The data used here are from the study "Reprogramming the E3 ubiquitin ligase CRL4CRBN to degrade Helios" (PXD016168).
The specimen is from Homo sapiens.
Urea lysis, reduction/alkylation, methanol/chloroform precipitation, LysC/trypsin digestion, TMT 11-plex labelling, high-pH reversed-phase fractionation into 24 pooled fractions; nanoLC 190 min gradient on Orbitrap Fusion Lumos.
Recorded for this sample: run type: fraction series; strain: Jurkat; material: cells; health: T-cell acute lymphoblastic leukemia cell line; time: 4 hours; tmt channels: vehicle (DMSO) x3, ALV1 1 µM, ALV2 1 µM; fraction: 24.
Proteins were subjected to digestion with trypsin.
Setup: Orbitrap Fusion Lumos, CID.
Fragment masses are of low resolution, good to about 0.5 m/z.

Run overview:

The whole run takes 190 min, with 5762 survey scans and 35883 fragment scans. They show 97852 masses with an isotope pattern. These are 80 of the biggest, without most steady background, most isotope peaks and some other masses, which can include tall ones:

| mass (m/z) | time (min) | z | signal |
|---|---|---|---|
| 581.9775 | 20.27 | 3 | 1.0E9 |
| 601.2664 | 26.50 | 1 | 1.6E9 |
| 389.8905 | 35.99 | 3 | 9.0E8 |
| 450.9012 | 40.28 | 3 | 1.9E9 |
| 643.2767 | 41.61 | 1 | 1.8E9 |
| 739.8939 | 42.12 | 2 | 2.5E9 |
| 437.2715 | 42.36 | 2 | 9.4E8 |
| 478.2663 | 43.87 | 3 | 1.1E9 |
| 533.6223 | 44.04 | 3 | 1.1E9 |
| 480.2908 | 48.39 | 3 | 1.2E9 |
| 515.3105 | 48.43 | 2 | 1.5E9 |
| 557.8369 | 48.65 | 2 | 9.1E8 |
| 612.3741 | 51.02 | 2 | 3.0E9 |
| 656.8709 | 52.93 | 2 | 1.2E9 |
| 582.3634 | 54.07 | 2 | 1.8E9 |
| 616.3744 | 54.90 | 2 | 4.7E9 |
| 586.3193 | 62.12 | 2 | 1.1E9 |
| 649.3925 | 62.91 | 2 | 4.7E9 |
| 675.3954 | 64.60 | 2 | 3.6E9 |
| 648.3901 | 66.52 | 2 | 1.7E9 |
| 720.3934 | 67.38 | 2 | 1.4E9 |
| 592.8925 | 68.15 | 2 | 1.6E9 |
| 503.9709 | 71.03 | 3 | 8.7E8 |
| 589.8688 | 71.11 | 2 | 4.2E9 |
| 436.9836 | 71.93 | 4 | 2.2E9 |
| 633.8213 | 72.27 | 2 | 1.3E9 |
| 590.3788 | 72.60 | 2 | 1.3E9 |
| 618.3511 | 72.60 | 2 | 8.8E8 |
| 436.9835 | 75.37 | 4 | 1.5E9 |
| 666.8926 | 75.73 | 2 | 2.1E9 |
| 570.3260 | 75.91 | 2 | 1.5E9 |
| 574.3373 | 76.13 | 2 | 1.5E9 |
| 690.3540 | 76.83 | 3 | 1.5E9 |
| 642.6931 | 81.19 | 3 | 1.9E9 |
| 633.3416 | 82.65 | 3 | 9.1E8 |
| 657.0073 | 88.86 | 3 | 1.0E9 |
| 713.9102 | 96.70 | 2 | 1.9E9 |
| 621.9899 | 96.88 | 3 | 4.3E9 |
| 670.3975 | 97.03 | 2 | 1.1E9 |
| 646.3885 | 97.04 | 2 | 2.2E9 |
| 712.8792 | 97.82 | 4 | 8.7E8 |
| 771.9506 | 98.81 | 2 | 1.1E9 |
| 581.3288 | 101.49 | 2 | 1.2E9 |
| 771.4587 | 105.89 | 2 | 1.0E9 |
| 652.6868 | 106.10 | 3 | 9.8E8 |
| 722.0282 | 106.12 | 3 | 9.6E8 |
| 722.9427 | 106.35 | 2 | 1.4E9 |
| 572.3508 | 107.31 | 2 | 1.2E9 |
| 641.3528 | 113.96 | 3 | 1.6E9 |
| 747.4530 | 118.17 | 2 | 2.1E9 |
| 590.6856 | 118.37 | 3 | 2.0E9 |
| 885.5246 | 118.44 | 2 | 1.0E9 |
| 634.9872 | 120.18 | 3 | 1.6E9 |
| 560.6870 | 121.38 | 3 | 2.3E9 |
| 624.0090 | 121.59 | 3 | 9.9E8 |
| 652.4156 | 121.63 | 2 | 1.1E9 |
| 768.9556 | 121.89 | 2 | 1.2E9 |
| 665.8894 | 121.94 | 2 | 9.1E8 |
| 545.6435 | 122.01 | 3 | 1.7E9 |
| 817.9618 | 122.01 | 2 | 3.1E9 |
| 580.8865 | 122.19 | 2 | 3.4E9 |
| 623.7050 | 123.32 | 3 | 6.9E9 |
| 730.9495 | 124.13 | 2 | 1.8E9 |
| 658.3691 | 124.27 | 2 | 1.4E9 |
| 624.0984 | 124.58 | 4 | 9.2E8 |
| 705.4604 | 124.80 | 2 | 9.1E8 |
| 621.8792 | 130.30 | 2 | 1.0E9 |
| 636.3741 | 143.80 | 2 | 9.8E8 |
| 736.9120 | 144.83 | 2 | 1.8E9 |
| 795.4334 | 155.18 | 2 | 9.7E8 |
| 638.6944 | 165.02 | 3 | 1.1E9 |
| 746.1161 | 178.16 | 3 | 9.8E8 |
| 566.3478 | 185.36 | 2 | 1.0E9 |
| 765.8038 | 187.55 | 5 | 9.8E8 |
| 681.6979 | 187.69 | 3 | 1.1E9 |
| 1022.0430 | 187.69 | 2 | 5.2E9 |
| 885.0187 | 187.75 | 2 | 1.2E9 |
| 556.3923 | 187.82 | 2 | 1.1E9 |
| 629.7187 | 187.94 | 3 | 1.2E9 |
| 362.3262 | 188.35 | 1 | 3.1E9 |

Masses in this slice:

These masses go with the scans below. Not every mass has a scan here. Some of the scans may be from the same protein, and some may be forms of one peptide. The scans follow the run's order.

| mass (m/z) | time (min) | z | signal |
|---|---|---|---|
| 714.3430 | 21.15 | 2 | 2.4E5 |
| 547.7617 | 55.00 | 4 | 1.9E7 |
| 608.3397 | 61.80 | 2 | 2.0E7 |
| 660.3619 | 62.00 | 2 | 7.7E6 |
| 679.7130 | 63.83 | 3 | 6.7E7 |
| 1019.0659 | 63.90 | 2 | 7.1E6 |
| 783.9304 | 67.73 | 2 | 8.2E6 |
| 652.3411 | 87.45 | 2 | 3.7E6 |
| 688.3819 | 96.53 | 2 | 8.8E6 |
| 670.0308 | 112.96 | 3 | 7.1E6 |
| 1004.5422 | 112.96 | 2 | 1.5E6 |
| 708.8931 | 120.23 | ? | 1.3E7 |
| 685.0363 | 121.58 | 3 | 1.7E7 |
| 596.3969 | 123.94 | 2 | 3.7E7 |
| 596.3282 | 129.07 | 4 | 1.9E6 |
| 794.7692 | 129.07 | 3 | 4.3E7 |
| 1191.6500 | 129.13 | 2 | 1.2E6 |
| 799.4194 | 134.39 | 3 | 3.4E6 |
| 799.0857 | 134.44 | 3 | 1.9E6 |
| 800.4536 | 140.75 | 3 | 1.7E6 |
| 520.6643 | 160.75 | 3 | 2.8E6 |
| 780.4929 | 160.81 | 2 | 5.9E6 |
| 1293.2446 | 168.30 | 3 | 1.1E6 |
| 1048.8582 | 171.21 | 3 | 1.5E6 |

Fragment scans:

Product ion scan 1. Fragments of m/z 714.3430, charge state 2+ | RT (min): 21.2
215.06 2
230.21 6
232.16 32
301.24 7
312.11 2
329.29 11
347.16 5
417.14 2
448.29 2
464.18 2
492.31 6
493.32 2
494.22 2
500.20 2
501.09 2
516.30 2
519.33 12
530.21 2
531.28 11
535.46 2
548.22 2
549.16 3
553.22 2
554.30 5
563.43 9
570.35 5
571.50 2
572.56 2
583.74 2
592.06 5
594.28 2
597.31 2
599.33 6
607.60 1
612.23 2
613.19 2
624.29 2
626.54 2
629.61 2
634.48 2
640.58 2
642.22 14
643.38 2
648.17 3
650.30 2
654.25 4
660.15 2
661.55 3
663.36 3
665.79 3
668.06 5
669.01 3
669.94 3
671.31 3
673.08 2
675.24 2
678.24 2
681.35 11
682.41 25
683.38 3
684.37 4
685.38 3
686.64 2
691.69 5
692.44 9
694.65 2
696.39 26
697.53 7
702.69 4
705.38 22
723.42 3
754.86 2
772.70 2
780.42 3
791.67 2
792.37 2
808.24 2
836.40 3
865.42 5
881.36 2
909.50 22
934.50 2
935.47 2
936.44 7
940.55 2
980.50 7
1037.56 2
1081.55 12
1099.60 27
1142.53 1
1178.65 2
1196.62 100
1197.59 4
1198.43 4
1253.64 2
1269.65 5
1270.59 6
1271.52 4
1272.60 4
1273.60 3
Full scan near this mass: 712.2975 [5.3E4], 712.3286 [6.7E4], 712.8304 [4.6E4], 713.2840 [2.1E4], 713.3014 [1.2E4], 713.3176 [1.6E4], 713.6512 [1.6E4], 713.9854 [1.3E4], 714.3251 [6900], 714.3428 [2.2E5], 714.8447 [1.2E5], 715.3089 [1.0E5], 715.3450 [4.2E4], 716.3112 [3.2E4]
Peak assignments:
mz,ion
232.16,y(2)
347.16,y(3)
448.29,y(4)
519.33,y(5)
865.42,y(8)
936.44,y(9)
1099.60,y(10)
329.29,b(1)
492.31,b(2)
563.43,b(3)
723.42,b(4)
780.42,b(5)
909.50,b(6)
980.50,b(7)
1081.55,b(8)
1196.62,b(9)
1253.64,b(10)
301.24,a(1)
535.46,a(3)
705.38,y(7) or b(4)-H2O
493.32,b(2)+i
1197.59,b(9)+i
Proposed peptides:
1. [TMT6plex]-VYAC[Carbamidomethyl]GEATN[Deamidated]GR, very high, 99%

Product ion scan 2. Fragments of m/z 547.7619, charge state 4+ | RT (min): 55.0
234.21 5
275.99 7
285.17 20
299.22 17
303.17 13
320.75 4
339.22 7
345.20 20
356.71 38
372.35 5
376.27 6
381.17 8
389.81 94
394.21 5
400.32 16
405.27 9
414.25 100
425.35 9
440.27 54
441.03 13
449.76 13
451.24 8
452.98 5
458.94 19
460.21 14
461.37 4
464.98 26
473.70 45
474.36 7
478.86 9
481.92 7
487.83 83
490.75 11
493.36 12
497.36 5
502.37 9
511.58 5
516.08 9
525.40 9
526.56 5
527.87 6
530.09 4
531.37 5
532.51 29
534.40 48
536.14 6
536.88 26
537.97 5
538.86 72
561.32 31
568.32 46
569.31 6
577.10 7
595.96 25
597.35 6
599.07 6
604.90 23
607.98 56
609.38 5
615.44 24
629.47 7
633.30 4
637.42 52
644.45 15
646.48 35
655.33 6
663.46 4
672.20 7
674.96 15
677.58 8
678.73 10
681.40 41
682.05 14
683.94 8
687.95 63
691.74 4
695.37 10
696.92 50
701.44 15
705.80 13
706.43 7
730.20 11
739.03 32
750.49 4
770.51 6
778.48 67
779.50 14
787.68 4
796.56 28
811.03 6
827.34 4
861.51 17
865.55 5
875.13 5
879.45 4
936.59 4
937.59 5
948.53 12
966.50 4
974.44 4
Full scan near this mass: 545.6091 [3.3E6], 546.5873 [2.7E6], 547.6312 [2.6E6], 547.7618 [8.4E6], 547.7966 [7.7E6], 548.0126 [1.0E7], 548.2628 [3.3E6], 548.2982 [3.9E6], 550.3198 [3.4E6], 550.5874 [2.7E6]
Peak assignments:
mz,ion
303.17,y(2)
440.27,y(3)
568.32,y(4)
681.40,y(5)
778.48,y(6)
389.81,y(6)²⁺
879.45,y(7)
490.75,y(8)²⁺
534.40,y(9)²⁺
607.98,y(10)²⁺
739.03,y(12)²⁺
796.56,y(13)²⁺
615.44,y(15)³⁺
345.20,b(1)
460.21,b(2)
597.35,b(3)
299.22,b(3)²⁺
827.34,b(5)
414.25,b(5)²⁺
974.44,b(6)
487.83,b(6)²⁺
561.32,b(7)²⁺
604.90,b(8)²⁺
655.33,b(9)²⁺
705.80,b(10)²⁺
811.03,b(12)²⁺
861.51,y(7)-H2O
595.96,b(8)-H2O²⁺
646.48,b(9)-H2O²⁺
356.71,b(4)²⁺ or y(9)³⁺
461.37,b(2)+i
779.50,y(6)+i
Proposed peptides:
1. [TMT6plex]-DDHDDFFSTTPLQHQR, very high, 99%

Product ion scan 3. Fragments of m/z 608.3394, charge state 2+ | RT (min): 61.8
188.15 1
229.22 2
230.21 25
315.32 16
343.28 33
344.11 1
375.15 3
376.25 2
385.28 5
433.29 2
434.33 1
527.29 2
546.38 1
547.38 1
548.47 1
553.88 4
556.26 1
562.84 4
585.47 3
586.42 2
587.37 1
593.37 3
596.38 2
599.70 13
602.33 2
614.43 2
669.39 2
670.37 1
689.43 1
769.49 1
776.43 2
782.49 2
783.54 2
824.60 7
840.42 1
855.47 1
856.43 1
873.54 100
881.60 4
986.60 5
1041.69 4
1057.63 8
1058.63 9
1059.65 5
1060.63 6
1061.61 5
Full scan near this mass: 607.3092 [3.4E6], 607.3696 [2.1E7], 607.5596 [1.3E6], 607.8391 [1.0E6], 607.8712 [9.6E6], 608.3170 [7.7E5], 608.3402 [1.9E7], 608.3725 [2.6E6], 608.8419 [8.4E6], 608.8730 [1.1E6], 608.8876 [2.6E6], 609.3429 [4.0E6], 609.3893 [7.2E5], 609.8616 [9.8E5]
Peak assignments:
mz,ion
602.33,y(5)
873.54,y(8)
343.28,b(1)
527.29,b(3)
614.43,b(4)
824.60,b(6)
881.60,b(7)
1041.69,b(8)
375.15,y(3)-NH3
585.47,y(5)-NH3
315.32,a(1)
599.70,parent-H2O²⁺
Proposed peptides:
1. [TMT6plex]-LPSSPLGC[Carbamidomethyl]R, very high, 99%

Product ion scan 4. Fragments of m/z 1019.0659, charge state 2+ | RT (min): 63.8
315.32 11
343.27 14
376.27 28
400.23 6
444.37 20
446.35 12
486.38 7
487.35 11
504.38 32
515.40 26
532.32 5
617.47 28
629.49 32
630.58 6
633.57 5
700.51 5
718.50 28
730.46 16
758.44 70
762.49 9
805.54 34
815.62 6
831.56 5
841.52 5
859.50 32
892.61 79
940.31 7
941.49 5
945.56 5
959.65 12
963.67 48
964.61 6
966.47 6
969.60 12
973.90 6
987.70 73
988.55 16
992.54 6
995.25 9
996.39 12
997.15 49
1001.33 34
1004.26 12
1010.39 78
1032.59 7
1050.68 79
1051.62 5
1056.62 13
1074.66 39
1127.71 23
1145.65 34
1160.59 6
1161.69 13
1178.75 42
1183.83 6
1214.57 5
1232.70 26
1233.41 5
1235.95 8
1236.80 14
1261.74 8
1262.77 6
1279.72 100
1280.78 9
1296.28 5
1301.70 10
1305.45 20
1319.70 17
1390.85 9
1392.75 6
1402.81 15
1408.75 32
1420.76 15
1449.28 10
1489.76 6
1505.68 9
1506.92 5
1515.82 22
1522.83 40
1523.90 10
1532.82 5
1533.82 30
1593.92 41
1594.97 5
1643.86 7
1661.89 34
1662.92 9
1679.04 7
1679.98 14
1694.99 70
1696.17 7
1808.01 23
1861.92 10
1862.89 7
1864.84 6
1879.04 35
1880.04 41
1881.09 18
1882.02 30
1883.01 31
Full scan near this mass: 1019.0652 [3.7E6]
Peak assignments:
mz,ion
376.27,y(1)
504.38,y(2)
617.47,y(3)
718.50,y(4)
805.54,y(5)
892.61,y(6)
963.67,y(7)
1050.68,y(8)
1178.75,y(9)
1279.72,y(10)
1408.75,y(11)
1522.83,y(12)
1593.92,y(13)
1694.99,y(14)
343.27,b(1)
444.37,b(2)
515.40,b(3)
629.49,b(4)
758.44,b(5)
859.50,b(6)
987.70,b(7)
1074.66,b(8)
1145.65,b(9)
1232.70,b(10)
1319.70,b(11)
1420.76,b(12)
1533.82,b(13)
1661.89,b(14)
486.38,y(2)-H2O
700.51,y(4)-H2O
945.56,y(7)-H2O
1032.59,y(8)-H2O
1160.59,y(9)-H2O
1161.69,y(9)-NH3
1261.74,y(10)-H2O
1390.85,y(11)-H2O
841.52,b(6)-H2O
969.60,b(7)-H2O
1056.62,b(8)-H2O
1127.71,b(9)-H2O
1214.57,b(10)-H2O
1301.70,b(11)-H2O
1402.81,b(12)-H2O
1515.82,b(13)-H2O
1643.86,b(14)-H2O
315.32,a(1)
730.46,a(5)
831.56,a(6)
1392.75,a(12)
487.35,a(3) or y(2)-NH3
1010.39,parent-H2O²⁺
630.58,b(4)+i
964.61,y(7)+i
988.55,b(7)+i
1051.62,y(8)+i
1280.78,y(10)+i
1523.90,y(12)+i
1594.97,y(13)+i
1662.92,b(14)+i
1696.17,y(14)+i
Proposed peptides:
1. [TMT6plex]-LTANETQSASSTLQK[TMT6plex], very high, 99%

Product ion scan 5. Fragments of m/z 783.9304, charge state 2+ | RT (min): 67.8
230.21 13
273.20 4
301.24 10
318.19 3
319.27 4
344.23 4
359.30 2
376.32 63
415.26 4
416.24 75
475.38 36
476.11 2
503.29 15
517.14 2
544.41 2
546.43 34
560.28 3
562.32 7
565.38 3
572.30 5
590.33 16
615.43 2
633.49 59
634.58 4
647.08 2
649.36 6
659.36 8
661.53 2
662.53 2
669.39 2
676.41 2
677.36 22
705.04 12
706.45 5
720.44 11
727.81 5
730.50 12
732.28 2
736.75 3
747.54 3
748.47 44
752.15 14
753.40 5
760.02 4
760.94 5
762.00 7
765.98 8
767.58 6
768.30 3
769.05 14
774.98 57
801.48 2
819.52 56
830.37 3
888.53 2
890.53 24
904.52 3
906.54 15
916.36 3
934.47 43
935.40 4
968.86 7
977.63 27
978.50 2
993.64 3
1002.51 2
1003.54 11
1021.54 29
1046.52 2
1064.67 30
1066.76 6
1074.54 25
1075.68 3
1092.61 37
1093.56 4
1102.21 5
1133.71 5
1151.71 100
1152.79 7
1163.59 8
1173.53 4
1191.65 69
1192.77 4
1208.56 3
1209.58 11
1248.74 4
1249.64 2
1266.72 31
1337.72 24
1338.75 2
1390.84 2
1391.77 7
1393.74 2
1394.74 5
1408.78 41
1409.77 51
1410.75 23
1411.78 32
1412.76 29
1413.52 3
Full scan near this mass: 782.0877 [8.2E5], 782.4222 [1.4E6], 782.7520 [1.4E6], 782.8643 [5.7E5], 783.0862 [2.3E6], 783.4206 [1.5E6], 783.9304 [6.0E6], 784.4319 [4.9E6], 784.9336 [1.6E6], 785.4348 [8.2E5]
Peak assignments:
mz,ion
376.32,y(1)
546.43,y(3)
633.49,y(4)
819.52,y(5)
890.53,y(6)
977.63,y(7)
1064.67,y(8)
1151.71,y(9)
1266.72,y(10)
301.24,b(1)
416.24,b(2)
503.29,b(3)
590.33,b(4)
677.36,b(5)
748.47,b(6)
934.47,b(7)
1021.54,b(8)
1092.61,b(9)
1191.65,b(10)
359.30,y(1)-NH3
615.43,y(4)-H2O
801.48,y(5)-H2O
1133.71,y(9)-H2O
1248.74,y(10)-H2O
572.30,b(4)-H2O
659.36,b(5)-H2O
730.50,b(6)-H2O
1003.54,b(8)-H2O
1074.54,b(9)-H2O
273.20,a(1)
562.32,a(4)
649.36,a(5)
720.44,a(6)
906.54,a(7)
475.38,y(2) or a(3)
774.98,parent-H2O²⁺
634.58,y(4)+i
935.40,b(7)+i
978.50,y(7)+i
1075.68,b(9)-H2O+i
1093.56,b(9)+i
1152.79,y(9)+i
1192.77,b(10)+i
Proposed peptides:
1. [TMT6plex]-ADSSSAWSAVK[TMT6plex], very high, 99%

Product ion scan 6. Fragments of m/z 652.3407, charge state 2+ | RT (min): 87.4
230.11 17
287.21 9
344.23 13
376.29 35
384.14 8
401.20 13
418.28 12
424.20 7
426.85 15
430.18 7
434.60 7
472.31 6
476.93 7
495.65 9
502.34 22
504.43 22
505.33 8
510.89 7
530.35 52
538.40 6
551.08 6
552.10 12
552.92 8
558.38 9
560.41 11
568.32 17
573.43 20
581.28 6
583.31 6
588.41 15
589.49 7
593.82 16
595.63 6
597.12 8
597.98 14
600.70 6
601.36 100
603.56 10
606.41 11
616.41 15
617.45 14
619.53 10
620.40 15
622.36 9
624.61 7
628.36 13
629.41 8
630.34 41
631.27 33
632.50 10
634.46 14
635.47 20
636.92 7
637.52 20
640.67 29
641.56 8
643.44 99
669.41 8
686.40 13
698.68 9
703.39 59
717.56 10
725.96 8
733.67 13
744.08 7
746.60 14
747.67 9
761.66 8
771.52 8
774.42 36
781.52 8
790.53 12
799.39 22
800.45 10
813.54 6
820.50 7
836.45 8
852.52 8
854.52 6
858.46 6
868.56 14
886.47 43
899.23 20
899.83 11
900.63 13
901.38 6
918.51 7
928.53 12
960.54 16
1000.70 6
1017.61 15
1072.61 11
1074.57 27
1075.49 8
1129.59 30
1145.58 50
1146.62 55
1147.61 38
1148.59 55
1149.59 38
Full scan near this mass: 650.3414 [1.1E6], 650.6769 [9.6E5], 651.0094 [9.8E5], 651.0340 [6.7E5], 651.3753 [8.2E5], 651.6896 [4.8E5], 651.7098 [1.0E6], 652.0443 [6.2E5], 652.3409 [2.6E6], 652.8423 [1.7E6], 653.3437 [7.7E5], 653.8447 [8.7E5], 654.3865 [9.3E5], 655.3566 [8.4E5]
Peak assignments:
mz,ion
418.28,y(3)
606.41,y(5)
703.39,y(6)
774.42,y(7)
960.54,y(8)
1017.61,y(9)
287.21,b(1)
344.23,b(2)
530.35,b(3)
601.36,b(4)
799.39,b(6)
886.47,b(7)
1072.61,b(8)
1129.59,b(9)
401.20,y(3)-NH3
686.40,y(6)-NH3
583.31,b(4)-H2O
781.52,b(6)-H2O
868.56,b(7)-H2O
502.34,a(3)
573.43,a(4)
858.46,a(7)
643.44,parent-H2O²⁺
800.45,b(6)+i
Proposed peptides:
1. [TMT6plex]-GGWAPTSWGR, very high, 99%

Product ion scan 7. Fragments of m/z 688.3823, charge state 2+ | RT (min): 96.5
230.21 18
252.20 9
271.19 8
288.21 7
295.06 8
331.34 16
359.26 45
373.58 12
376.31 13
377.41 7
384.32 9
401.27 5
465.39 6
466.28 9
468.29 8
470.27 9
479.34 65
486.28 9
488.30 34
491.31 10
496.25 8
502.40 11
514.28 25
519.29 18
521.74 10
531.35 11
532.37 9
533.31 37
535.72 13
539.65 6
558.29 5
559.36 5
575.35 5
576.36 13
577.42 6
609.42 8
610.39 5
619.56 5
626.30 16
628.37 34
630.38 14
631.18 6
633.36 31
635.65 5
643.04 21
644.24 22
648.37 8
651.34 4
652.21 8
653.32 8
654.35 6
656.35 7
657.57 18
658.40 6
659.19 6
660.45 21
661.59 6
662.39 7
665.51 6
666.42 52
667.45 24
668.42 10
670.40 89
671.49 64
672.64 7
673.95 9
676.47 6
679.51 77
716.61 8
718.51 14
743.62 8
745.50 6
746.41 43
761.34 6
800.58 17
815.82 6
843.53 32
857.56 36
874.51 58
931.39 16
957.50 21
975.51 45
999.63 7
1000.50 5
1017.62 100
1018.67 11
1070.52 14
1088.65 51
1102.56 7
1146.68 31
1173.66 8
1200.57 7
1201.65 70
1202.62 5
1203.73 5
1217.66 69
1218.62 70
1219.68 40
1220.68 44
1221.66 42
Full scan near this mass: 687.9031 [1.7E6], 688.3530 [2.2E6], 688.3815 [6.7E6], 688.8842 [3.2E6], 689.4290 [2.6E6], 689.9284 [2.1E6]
Peak assignments:
mz,ion
288.21,y(2)
401.27,y(3)
502.40,y(4)
630.38,y(5)
743.62,y(6)
800.58,y(7)
857.56,y(8)
1017.62,y(9)
359.26,b(1)
519.29,b(2)
576.36,b(3)
633.36,b(4)
746.41,b(5)
874.51,b(6)
975.51,b(7)
1088.65,b(8)
1201.65,b(9)
271.19,y(2)-NH3
384.32,y(3)-NH3
999.63,y(9)-H2O
558.29,b(3)-H2O
957.50,b(7)-H2O
1070.52,b(8)-H2O
331.34,a(1)
491.31,a(2)
1173.66,a(9)
679.51,parent-H2O²⁺
577.42,b(3)+i
631.18,y(5)+i
1018.67,y(9)+i
1202.62,b(9)+i
Proposed peptides:
1. [TMT6plex]-EC[Carbamidomethyl]GGLQTLLR, very high, 99%

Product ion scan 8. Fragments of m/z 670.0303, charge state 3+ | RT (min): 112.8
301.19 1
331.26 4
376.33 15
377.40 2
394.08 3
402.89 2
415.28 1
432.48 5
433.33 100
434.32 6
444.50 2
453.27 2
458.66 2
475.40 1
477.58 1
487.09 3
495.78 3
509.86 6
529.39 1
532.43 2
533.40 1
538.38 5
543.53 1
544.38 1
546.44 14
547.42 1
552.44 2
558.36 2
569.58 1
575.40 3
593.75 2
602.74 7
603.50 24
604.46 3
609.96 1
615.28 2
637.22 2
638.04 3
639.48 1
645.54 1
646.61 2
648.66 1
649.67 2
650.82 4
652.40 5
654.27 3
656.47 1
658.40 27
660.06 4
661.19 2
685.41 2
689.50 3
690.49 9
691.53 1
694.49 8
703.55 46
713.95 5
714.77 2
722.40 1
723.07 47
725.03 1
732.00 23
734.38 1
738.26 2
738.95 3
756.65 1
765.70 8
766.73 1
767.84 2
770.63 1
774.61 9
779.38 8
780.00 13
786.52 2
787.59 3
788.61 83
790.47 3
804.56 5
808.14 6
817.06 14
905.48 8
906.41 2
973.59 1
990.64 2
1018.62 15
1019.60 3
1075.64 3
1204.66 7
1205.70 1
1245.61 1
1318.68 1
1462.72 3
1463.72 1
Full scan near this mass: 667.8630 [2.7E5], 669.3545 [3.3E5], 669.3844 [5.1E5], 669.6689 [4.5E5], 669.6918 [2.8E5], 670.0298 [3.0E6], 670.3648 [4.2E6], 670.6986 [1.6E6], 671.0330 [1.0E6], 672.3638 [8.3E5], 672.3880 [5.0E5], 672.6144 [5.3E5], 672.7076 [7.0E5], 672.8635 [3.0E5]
Peak assignments:
mz,ion
376.33,y(1)
433.33,y(2)
546.44,y(3)
603.50,y(4)
690.49,y(5)
804.56,y(6)
402.89,y(6)²⁺
990.64,y(8)
495.78,y(8)²⁺
552.44,y(9)²⁺
331.26,b(1)
575.40,b(3)
689.50,b(4)
790.47,b(5)
905.48,b(6)
1018.62,b(7)
509.86,b(7)²⁺
1075.64,b(8)
538.38,b(8)²⁺
1204.66,b(9)
660.06,b(10)²⁺
703.55,b(11)²⁺
1462.72,b(12)
732.00,b(12)²⁺
788.61,b(13)²⁺
817.06,b(14)²⁺
787.59,y(6)-NH3
694.49,b(11)-H2O²⁺
723.07,b(12)-H2O²⁺
779.38,b(13)-H2O²⁺
808.14,b(14)-H2O²⁺
377.40,y(1)+i
434.32,y(2)+i
604.46,y(4)+i
691.53,y(5)+i
906.41,b(6)+i
1019.60,b(7)+i
1205.70,b(9)+i
1463.72,b(12)+i
Proposed peptides:
1. [TMT6plex]-TPFNTDLGENSGIGK[TMT6plex], very high, 99%

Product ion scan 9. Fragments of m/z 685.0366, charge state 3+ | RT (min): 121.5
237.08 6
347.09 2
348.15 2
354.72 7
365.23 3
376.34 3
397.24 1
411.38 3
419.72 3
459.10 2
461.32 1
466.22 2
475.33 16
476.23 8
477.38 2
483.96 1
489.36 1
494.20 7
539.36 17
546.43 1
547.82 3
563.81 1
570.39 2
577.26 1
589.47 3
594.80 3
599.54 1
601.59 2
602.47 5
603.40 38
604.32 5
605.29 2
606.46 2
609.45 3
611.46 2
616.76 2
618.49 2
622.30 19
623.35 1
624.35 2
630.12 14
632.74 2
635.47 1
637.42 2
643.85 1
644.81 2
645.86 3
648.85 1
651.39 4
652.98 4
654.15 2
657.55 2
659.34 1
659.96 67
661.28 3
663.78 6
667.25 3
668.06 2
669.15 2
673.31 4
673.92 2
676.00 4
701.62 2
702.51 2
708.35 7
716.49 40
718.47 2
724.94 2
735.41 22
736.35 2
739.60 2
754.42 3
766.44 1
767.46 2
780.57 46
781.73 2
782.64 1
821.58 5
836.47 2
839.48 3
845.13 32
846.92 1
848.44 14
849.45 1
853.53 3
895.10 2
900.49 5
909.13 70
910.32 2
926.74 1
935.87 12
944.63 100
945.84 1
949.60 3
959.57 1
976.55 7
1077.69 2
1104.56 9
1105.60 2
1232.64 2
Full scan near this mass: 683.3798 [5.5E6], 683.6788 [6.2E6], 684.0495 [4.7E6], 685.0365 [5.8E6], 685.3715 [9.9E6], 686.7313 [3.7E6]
Peak assignments:
mz,ion
237.08,y(2)
365.23,y(3)
494.20,y(4)
622.30,y(5)
735.41,y(6)
848.44,y(7)
976.55,y(8)
1104.56,y(9)
1232.64,y(10)
609.45,b(3)
708.35,b(4)
354.72,b(4)²⁺
821.58,b(5)
411.38,b(5)²⁺
949.60,b(6)
475.33,b(6)²⁺
539.36,b(7)²⁺
603.40,b(8)²⁺
659.96,b(9)²⁺
716.49,b(10)²⁺
780.57,b(11)²⁺
845.13,b(12)²⁺
909.13,b(13)²⁺
944.63,b(14)²⁺
935.87,b(14)-H2O²⁺ or b(14)-NH3²⁺
623.35,y(5)+i
736.35,y(6)+i
849.45,y(7)+i
1105.60,y(9)+i
Proposed peptides:
1. [TMT6plex]-HLEVLQQQLLQEQAM[Oxidation], very high, 99%

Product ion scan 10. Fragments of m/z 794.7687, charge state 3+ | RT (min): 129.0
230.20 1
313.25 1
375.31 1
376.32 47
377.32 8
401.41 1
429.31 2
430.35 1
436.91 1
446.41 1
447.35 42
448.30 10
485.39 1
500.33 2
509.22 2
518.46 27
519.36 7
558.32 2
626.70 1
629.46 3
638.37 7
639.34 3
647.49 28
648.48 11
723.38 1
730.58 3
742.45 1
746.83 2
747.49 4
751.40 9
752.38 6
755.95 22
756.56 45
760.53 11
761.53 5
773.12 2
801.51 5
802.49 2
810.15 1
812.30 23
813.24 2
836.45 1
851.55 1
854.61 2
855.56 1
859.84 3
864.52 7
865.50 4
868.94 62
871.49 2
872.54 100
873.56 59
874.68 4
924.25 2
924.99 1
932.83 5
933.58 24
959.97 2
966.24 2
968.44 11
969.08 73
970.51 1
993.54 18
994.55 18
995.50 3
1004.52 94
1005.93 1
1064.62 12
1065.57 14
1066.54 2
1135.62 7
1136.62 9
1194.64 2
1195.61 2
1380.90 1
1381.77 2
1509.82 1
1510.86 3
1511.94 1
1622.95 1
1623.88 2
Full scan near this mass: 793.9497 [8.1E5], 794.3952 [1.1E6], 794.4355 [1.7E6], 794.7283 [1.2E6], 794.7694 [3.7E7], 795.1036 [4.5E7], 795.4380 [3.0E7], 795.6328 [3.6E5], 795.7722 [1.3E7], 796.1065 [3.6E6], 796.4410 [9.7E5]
Peak assignments:
mz,ion
376.32,y(1)
447.35,y(2)
518.46,y(3)
647.49,y(4)
760.53,y(5)
873.56,y(6)
1510.86,y(12)
558.32,b(3)
730.58,b(5)
801.51,b(6)
872.54,b(7)
1194.64,b(10)
1509.82,b(13)
812.30,b(14)²⁺
868.94,b(15)²⁺
1004.52,b(18)²⁺
429.31,y(2)-H2O
500.33,y(3)-H2O
629.46,y(4)-H2O
854.61,b(7)-H2O
377.32,y(1)+i
448.30,y(2)+i
519.36,y(3)+i
648.48,y(4)+i
761.53,y(5)+i
802.49,b(6)+i
855.56,b(7)-H2O+i
874.68,y(6)+i
1195.61,b(10)+i
1511.94,y(12)+i
Proposed peptides:
1. [TMT6plex]-SLQGDAAPPQGEELIEAAK[TMT6plex], very high, 99%

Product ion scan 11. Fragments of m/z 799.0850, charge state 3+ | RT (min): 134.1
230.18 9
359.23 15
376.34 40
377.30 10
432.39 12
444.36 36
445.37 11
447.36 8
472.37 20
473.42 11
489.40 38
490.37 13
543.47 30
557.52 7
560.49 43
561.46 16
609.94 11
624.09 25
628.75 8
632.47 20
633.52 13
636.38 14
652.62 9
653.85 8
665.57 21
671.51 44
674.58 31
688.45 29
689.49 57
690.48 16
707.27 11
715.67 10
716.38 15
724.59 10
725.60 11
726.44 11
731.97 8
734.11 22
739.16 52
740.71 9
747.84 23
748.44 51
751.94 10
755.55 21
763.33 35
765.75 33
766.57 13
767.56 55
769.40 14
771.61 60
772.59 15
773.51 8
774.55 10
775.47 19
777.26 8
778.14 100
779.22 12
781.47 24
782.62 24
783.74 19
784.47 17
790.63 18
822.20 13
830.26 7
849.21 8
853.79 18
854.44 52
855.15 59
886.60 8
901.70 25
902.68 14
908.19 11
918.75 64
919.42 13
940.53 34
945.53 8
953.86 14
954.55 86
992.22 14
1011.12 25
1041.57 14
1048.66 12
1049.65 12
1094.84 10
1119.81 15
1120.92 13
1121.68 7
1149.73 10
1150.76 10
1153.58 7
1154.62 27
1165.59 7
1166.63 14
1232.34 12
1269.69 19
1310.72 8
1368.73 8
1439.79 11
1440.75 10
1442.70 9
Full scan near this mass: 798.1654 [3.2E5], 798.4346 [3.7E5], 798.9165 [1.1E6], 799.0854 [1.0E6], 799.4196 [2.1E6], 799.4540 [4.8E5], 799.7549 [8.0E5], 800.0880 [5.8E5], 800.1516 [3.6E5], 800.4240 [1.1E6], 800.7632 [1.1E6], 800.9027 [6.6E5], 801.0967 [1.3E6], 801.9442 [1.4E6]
Peak assignments:
mz,ion
376.34,y(1)
489.40,y(2)
560.49,y(3)
689.49,y(4)
901.70,y(6)
1048.66,y(7)
1149.73,y(8)
767.56,y(11)²⁺
748.44,b(4)
624.09,b(8)²⁺
674.58,b(9)²⁺
747.84,b(10)²⁺
918.75,b(13)²⁺
543.47,y(3)-NH3
671.51,y(4)-H2O
472.37,b(2)-H2O or y(2)-NH3
953.86,y(14)²⁺ or b(14)²⁺
561.46,y(3)+i
690.48,y(4)+i
902.68,y(6)+i
Proposed peptides:
1. [TMT6plex]-M[Oxidation]IEENSHC[Carbamidomethyl]TFVIEALK[TMT6plex], very high, 99%

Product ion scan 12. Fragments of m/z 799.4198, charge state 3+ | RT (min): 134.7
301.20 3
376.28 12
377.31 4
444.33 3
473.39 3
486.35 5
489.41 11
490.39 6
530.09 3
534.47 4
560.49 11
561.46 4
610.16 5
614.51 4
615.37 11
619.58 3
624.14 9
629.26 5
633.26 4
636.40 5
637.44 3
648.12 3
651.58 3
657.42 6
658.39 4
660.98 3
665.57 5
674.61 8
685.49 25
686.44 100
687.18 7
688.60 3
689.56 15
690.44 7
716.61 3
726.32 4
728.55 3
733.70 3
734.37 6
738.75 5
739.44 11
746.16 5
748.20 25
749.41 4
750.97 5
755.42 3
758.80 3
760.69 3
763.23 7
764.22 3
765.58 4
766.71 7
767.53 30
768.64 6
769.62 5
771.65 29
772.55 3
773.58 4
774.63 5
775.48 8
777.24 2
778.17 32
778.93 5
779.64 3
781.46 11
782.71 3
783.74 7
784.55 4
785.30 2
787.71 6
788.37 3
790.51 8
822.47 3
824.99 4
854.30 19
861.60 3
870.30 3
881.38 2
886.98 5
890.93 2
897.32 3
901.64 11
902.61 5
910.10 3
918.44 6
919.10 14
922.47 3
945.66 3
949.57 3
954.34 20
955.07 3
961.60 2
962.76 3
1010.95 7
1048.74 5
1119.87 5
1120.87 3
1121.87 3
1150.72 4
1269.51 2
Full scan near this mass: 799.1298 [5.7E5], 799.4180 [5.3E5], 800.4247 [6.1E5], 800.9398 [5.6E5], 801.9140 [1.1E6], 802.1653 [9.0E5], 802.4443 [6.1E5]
Peak assignments:
mz,ion
376.28,y(1)
489.41,y(2)
560.49,y(3)
689.56,y(4)
901.64,y(6)
1048.74,y(7)
767.53,y(11)²⁺
949.57,b(6)
624.14,b(8)²⁺
748.20,b(10)²⁺
854.30,b(12)²⁺
954.34,b(14)²⁺
561.46,y(3)+i
690.44,y(4)+i
902.61,y(6)+i
Proposed peptides:
1. [TMT6plex]-M[Oxidation]IEENSHC[Carbamidomethyl]TFVIEALK[TMT6plex] with an M+1 precursor, very high, 98%

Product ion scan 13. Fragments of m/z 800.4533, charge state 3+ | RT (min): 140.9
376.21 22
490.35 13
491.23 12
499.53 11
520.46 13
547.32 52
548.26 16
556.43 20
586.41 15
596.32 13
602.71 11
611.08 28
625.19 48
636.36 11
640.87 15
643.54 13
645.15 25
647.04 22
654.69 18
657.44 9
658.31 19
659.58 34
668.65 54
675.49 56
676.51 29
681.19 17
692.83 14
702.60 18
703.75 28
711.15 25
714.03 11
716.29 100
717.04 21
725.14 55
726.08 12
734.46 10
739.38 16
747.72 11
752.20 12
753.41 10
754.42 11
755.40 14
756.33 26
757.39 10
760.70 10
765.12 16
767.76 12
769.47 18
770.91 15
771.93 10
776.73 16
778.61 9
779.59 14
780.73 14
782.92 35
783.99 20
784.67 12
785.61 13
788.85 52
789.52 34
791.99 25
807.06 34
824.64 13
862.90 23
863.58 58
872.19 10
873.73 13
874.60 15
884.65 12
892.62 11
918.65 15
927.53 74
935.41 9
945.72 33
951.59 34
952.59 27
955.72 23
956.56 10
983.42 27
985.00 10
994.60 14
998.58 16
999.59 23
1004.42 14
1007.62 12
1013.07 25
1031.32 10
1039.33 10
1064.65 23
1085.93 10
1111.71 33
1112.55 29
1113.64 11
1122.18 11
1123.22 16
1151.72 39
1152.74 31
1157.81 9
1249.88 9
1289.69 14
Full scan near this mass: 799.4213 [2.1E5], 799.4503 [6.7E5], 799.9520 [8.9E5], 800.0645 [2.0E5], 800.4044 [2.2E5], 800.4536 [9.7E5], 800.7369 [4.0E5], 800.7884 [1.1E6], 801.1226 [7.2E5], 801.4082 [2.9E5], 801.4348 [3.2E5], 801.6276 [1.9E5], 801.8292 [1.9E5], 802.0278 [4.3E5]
Peak assignments:
mz,ion
490.35,y(2)
547.32,y(3)
675.49,y(4)
951.59,y(6)
1064.65,y(7)
1151.72,y(8)
645.15,y(9)²⁺
586.41,b(3)
884.65,b(6)
998.58,b(7)
1111.71,b(8)
556.43,b(8)²⁺
625.19,b(9)²⁺
668.65,b(10)²⁺
725.14,b(11)²⁺
955.72,b(15)²⁺
657.44,y(4)-H2O
659.58,b(10)-H2O²⁺
548.26,y(3)+i
676.51,y(4)+i
1112.55,b(8)+i
1152.74,y(8)+i
Proposed peptides:
1. [TMT6plex]-NLEGLQNLHSLYLQGNK[TMT6plex], very high, 99%

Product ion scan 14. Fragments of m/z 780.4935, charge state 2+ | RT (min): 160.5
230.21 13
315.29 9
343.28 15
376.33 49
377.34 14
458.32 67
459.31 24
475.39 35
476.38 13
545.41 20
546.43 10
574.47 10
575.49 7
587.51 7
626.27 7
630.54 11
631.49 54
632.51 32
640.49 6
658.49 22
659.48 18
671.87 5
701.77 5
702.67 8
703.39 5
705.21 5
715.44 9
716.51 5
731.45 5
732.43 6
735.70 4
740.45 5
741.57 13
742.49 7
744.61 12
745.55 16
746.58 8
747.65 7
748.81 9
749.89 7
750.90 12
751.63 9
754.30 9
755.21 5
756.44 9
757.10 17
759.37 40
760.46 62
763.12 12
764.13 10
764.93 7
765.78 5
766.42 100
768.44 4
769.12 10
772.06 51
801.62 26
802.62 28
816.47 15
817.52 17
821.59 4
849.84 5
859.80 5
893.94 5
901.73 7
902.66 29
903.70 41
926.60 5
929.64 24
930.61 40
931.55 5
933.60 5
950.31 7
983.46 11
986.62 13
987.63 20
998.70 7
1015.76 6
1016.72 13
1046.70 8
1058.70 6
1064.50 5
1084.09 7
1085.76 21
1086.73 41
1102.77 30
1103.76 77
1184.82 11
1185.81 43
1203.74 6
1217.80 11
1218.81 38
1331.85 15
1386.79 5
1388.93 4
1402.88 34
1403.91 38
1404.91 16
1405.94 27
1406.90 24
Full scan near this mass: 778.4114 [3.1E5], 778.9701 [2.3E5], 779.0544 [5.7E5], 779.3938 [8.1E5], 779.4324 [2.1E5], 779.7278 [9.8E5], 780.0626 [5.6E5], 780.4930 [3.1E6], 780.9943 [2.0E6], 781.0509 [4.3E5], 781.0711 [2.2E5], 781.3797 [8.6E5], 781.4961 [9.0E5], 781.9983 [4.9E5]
Peak assignments:
mz,ion
376.33,y(1)
475.39,y(2)
574.47,y(3)
631.49,y(4)
744.61,y(5)
801.62,y(6)
902.66,y(7)
1015.76,y(8)
1102.77,y(9)
1217.80,y(10)
343.28,b(1)
458.32,b(2)
545.41,b(3)
658.49,b(4)
759.37,b(5)
816.47,b(6)
929.64,b(7)
986.62,b(8)
1184.82,b(10)
998.70,y(8)-NH3
640.49,b(4)-H2O
741.57,b(5)-H2O
315.29,a(1)
630.54,a(4)
1085.76,b(9) or y(9)-NH3
377.34,y(1)+i
459.31,b(2)+i
476.38,y(2)+i
Proposed peptides:
1. [TMT6plex]-IDSLTGLGVVK[TMT6plex], very high, 99%

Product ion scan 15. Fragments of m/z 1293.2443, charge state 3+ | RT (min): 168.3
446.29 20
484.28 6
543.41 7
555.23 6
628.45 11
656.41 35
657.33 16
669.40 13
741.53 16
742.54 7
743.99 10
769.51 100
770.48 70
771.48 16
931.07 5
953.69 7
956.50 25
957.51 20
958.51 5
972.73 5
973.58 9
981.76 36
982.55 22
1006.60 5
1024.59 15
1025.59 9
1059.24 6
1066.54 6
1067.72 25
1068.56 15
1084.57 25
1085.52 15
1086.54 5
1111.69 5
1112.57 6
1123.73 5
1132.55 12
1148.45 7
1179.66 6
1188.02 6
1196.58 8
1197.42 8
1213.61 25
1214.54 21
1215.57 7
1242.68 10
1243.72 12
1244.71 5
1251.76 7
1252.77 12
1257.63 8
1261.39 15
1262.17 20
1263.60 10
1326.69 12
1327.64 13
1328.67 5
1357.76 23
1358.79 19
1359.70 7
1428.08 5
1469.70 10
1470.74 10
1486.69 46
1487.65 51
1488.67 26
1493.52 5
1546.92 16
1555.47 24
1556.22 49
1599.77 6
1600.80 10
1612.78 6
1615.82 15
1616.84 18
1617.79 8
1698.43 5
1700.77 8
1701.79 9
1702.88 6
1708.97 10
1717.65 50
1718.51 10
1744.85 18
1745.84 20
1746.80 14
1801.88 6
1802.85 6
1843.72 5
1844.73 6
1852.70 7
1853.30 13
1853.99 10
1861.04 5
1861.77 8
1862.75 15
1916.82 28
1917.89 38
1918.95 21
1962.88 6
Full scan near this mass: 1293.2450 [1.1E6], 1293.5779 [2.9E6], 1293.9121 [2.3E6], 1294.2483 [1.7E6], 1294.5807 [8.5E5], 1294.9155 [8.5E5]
Peak assignments:
mz,ion
484.28,y(4)
555.23,y(5)
669.40,y(6)
956.50,y(8)
1084.57,y(9)
1213.61,y(10)
1326.69,y(11)
1486.69,y(12)
1599.77,y(13)
1700.77,y(14)
931.07,y(15)²⁺
981.76,y(16)²⁺
1067.72,y(18)²⁺
1261.39,y(21)²⁺
1555.47,y(27)²⁺
1112.57,y(29)³⁺
446.29,b(2)
543.41,b(3)
656.41,b(4)
769.51,b(5)
953.69,b(7)
1024.59,b(8)
1111.69,b(9)
1242.68,b(10)
1357.76,b(11)
1615.82,b(13)
1744.85,b(14)
1801.88,b(15)
1916.82,b(16)
1066.54,y(9)-H2O
1006.60,b(8)-H2O
1717.65,b(29)-H2O²⁺
628.45,a(4)
741.53,a(5)
743.99,y(12)²⁺ or b(12)²⁺
657.33,b(4)+i
1025.59,b(8)+i
1085.52,y(9)+i
1214.54,y(10)+i
1327.64,y(11)+i
1358.79,b(11)+i
1487.65,y(12)+i
1701.79,y(14)+i
1745.84,b(14)+i
1802.85,b(15)+i
1917.89,b(16)+i
Proposed peptides:
1. [TMT6plex]-SEPLLPSASMDEEEGDTC[Carbamidomethyl]TIC[Carbamidomethyl]LEQWTNAGDHR, very high, 99%

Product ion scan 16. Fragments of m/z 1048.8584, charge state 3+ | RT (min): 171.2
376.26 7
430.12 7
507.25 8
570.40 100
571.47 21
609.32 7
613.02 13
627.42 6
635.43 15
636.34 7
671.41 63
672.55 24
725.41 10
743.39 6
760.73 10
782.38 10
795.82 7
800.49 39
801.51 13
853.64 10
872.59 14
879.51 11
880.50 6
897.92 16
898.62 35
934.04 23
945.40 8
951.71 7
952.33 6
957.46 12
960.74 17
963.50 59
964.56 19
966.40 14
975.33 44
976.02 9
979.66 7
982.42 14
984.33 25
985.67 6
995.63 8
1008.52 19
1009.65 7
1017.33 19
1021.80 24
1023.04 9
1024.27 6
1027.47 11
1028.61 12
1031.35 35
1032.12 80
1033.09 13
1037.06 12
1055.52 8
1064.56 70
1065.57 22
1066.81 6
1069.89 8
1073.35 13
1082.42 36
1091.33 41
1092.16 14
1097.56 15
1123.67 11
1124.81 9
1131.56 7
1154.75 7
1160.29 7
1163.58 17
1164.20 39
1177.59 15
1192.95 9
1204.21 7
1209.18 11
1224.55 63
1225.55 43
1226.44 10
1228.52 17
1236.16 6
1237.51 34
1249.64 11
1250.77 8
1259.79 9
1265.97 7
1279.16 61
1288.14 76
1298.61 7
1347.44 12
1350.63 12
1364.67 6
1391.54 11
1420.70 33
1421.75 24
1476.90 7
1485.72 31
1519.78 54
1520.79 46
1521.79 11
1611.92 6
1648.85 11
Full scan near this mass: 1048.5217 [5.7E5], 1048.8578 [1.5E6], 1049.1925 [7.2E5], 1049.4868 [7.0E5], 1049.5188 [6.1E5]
Peak assignments:
mz,ion
570.40,y(5)
671.41,y(6)
800.49,y(7)
963.50,y(8)
1064.56,y(9)
1177.59,y(10)
960.74,y(17)²⁺
507.25,b(2)
635.43,b(3)
879.51,b(5)
1008.52,b(6)
1123.67,b(7)
1224.55,b(8)
1420.70,b(10)
1519.78,b(11)
897.92,b(13)²⁺
984.33,b(15)²⁺
1091.33,b(17)²⁺
1237.51,b(19)²⁺
1485.72,b(24)²⁺
853.64,y(15)-H2O²⁺
951.71,y(17)-H2O²⁺
1163.58,b(18)-H2O²⁺
571.47,y(5)+i
636.34,b(3)+i
672.55,y(6)+i
801.51,y(7)+i
880.50,b(5)+i
964.56,y(8)+i
1009.65,b(6)+i
1065.57,y(9)+i
1124.81,b(7)+i
1225.55,b(8)+i
1421.75,b(10)+i
1520.79,b(11)+i
Proposed peptides:
1. [TMT6plex]-YNQPFEDTPVVQM[Oxidation]ATLTYETPQGLR with an M+1 precursor, low, 45%
2. [TMT6plex]-YNQPFEDTPVVQ[Deamidated]M[Oxidation]ATLTYETPQGLR, low, 40%
3. [TMT6plex]-YN[Deamidated]QPFEDTPVVQM[Oxidation]ATLTYETPQGLR, very low, 5%
Deamidation and a 13C precursor both add about 1 Da.

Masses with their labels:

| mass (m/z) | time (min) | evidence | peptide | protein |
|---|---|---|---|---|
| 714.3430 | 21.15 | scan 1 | [TMT6plex]-VYAC[Carbamidomethyl]GEATN[Deamidated]GR | HERC2 |
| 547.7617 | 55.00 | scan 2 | [TMT6plex]-DDHDDFFSTTPLQHQR | MIS18BP1 |
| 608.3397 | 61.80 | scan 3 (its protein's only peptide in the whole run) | [TMT6plex]-LPSSPLGC[Carbamidomethyl]R | HJURP (rests on one peptide) |
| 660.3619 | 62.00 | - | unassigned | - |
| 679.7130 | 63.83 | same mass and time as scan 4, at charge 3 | [TMT6plex]-LTANETQSASSTLQK[TMT6plex] | a variant or close relative of MAP4K4 |
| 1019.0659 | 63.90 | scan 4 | [TMT6plex]-LTANETQSASSTLQK[TMT6plex] | a variant or close relative of MAP4K4 |
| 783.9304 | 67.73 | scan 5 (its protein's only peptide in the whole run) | [TMT6plex]-ADSSSAWSAVK[TMT6plex] | UBE3D (rests on one peptide) |
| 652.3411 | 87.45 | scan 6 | [TMT6plex]-GGWAPTSWGR | ZSWIM8 |
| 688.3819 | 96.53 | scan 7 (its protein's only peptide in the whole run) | [TMT6plex]-EC[Carbamidomethyl]GGLQTLLR | TRMT44 (rests on one peptide) |
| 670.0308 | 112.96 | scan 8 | [TMT6plex]-TPFNTDLGENSGIGK[TMT6plex] | MIS18BP1 |
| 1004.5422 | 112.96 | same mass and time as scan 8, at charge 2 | [TMT6plex]-TPFNTDLGENSGIGK[TMT6plex] | MIS18BP1 |
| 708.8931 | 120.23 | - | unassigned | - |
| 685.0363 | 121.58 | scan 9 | [TMT6plex]-HLEVLQQQLLQEQAM[Oxidation] | MAP4K4 |
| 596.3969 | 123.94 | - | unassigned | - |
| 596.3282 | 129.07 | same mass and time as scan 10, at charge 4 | [TMT6plex]-SLQGDAAPPQGEELIEAAK[TMT6plex] | DGKZ |
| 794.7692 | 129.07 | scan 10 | [TMT6plex]-SLQGDAAPPQGEELIEAAK[TMT6plex] | DGKZ |
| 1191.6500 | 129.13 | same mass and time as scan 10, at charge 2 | [TMT6plex]-SLQGDAAPPQGEELIEAAK[TMT6plex] | DGKZ |
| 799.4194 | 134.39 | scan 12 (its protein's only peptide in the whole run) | [TMT6plex]-M[Oxidation]IEENSHC[Carbamidomethyl]TFVIEALK[TMT6plex] with an M+1 precursor | POLR1E (rests on one peptide) |
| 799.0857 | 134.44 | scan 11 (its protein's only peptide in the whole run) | [TMT6plex]-M[Oxidation]IEENSHC[Carbamidomethyl]TFVIEALK[TMT6plex] | POLR1E (rests on one peptide) |
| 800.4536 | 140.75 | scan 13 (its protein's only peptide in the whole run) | [TMT6plex]-NLEGLQNLHSLYLQGNK[TMT6plex] | LRRC46 (rests on one peptide) |
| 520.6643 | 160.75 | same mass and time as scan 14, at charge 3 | [TMT6plex]-IDSLTGLGVVK[TMT6plex] | HERC2 |
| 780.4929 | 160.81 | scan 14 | [TMT6plex]-IDSLTGLGVVK[TMT6plex] | HERC2 |
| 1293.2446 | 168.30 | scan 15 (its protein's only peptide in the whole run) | [TMT6plex]-SEPLLPSASMDEEEGDTC[Carbamidomethyl]TIC[Carbamidomethyl]LEQWTNAGDHR | RFWD3 (rests on one peptide) |
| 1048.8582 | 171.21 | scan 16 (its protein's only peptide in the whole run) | [TMT6plex]-YNQPFEDTPVVQM[Oxidation]ATLTYETPQGLR with an M+1 precursor (uncertain) | HJURP (rests on one peptide) |

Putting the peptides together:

- Scans 1 and 14: 2 peptides of E3 ubiquitin-protein ligase HERC2 (HERC2, O95714). These scans cover residues 3013-3023 and 4191-4201 of its 4834 residues.
- Scans 2 and 8: 2 peptides of Mis18-binding protein 1 (MIS18BP1, Q6P0N0). These scans cover residues 984-999 and 1094-1108 of its 1132 residues.
- Scans 3 and 16: 2 peptides of Holliday junction recognition protein (HJURP, Q8NCD3). These scans cover residues 40-64 and 639-647 of its 748 residues.
- Scans 4 and 9: 2 peptides of Mitogen-activated protein kinase kinase kinase kinase 4 (MAP4K4, O95819) or of its close relatives.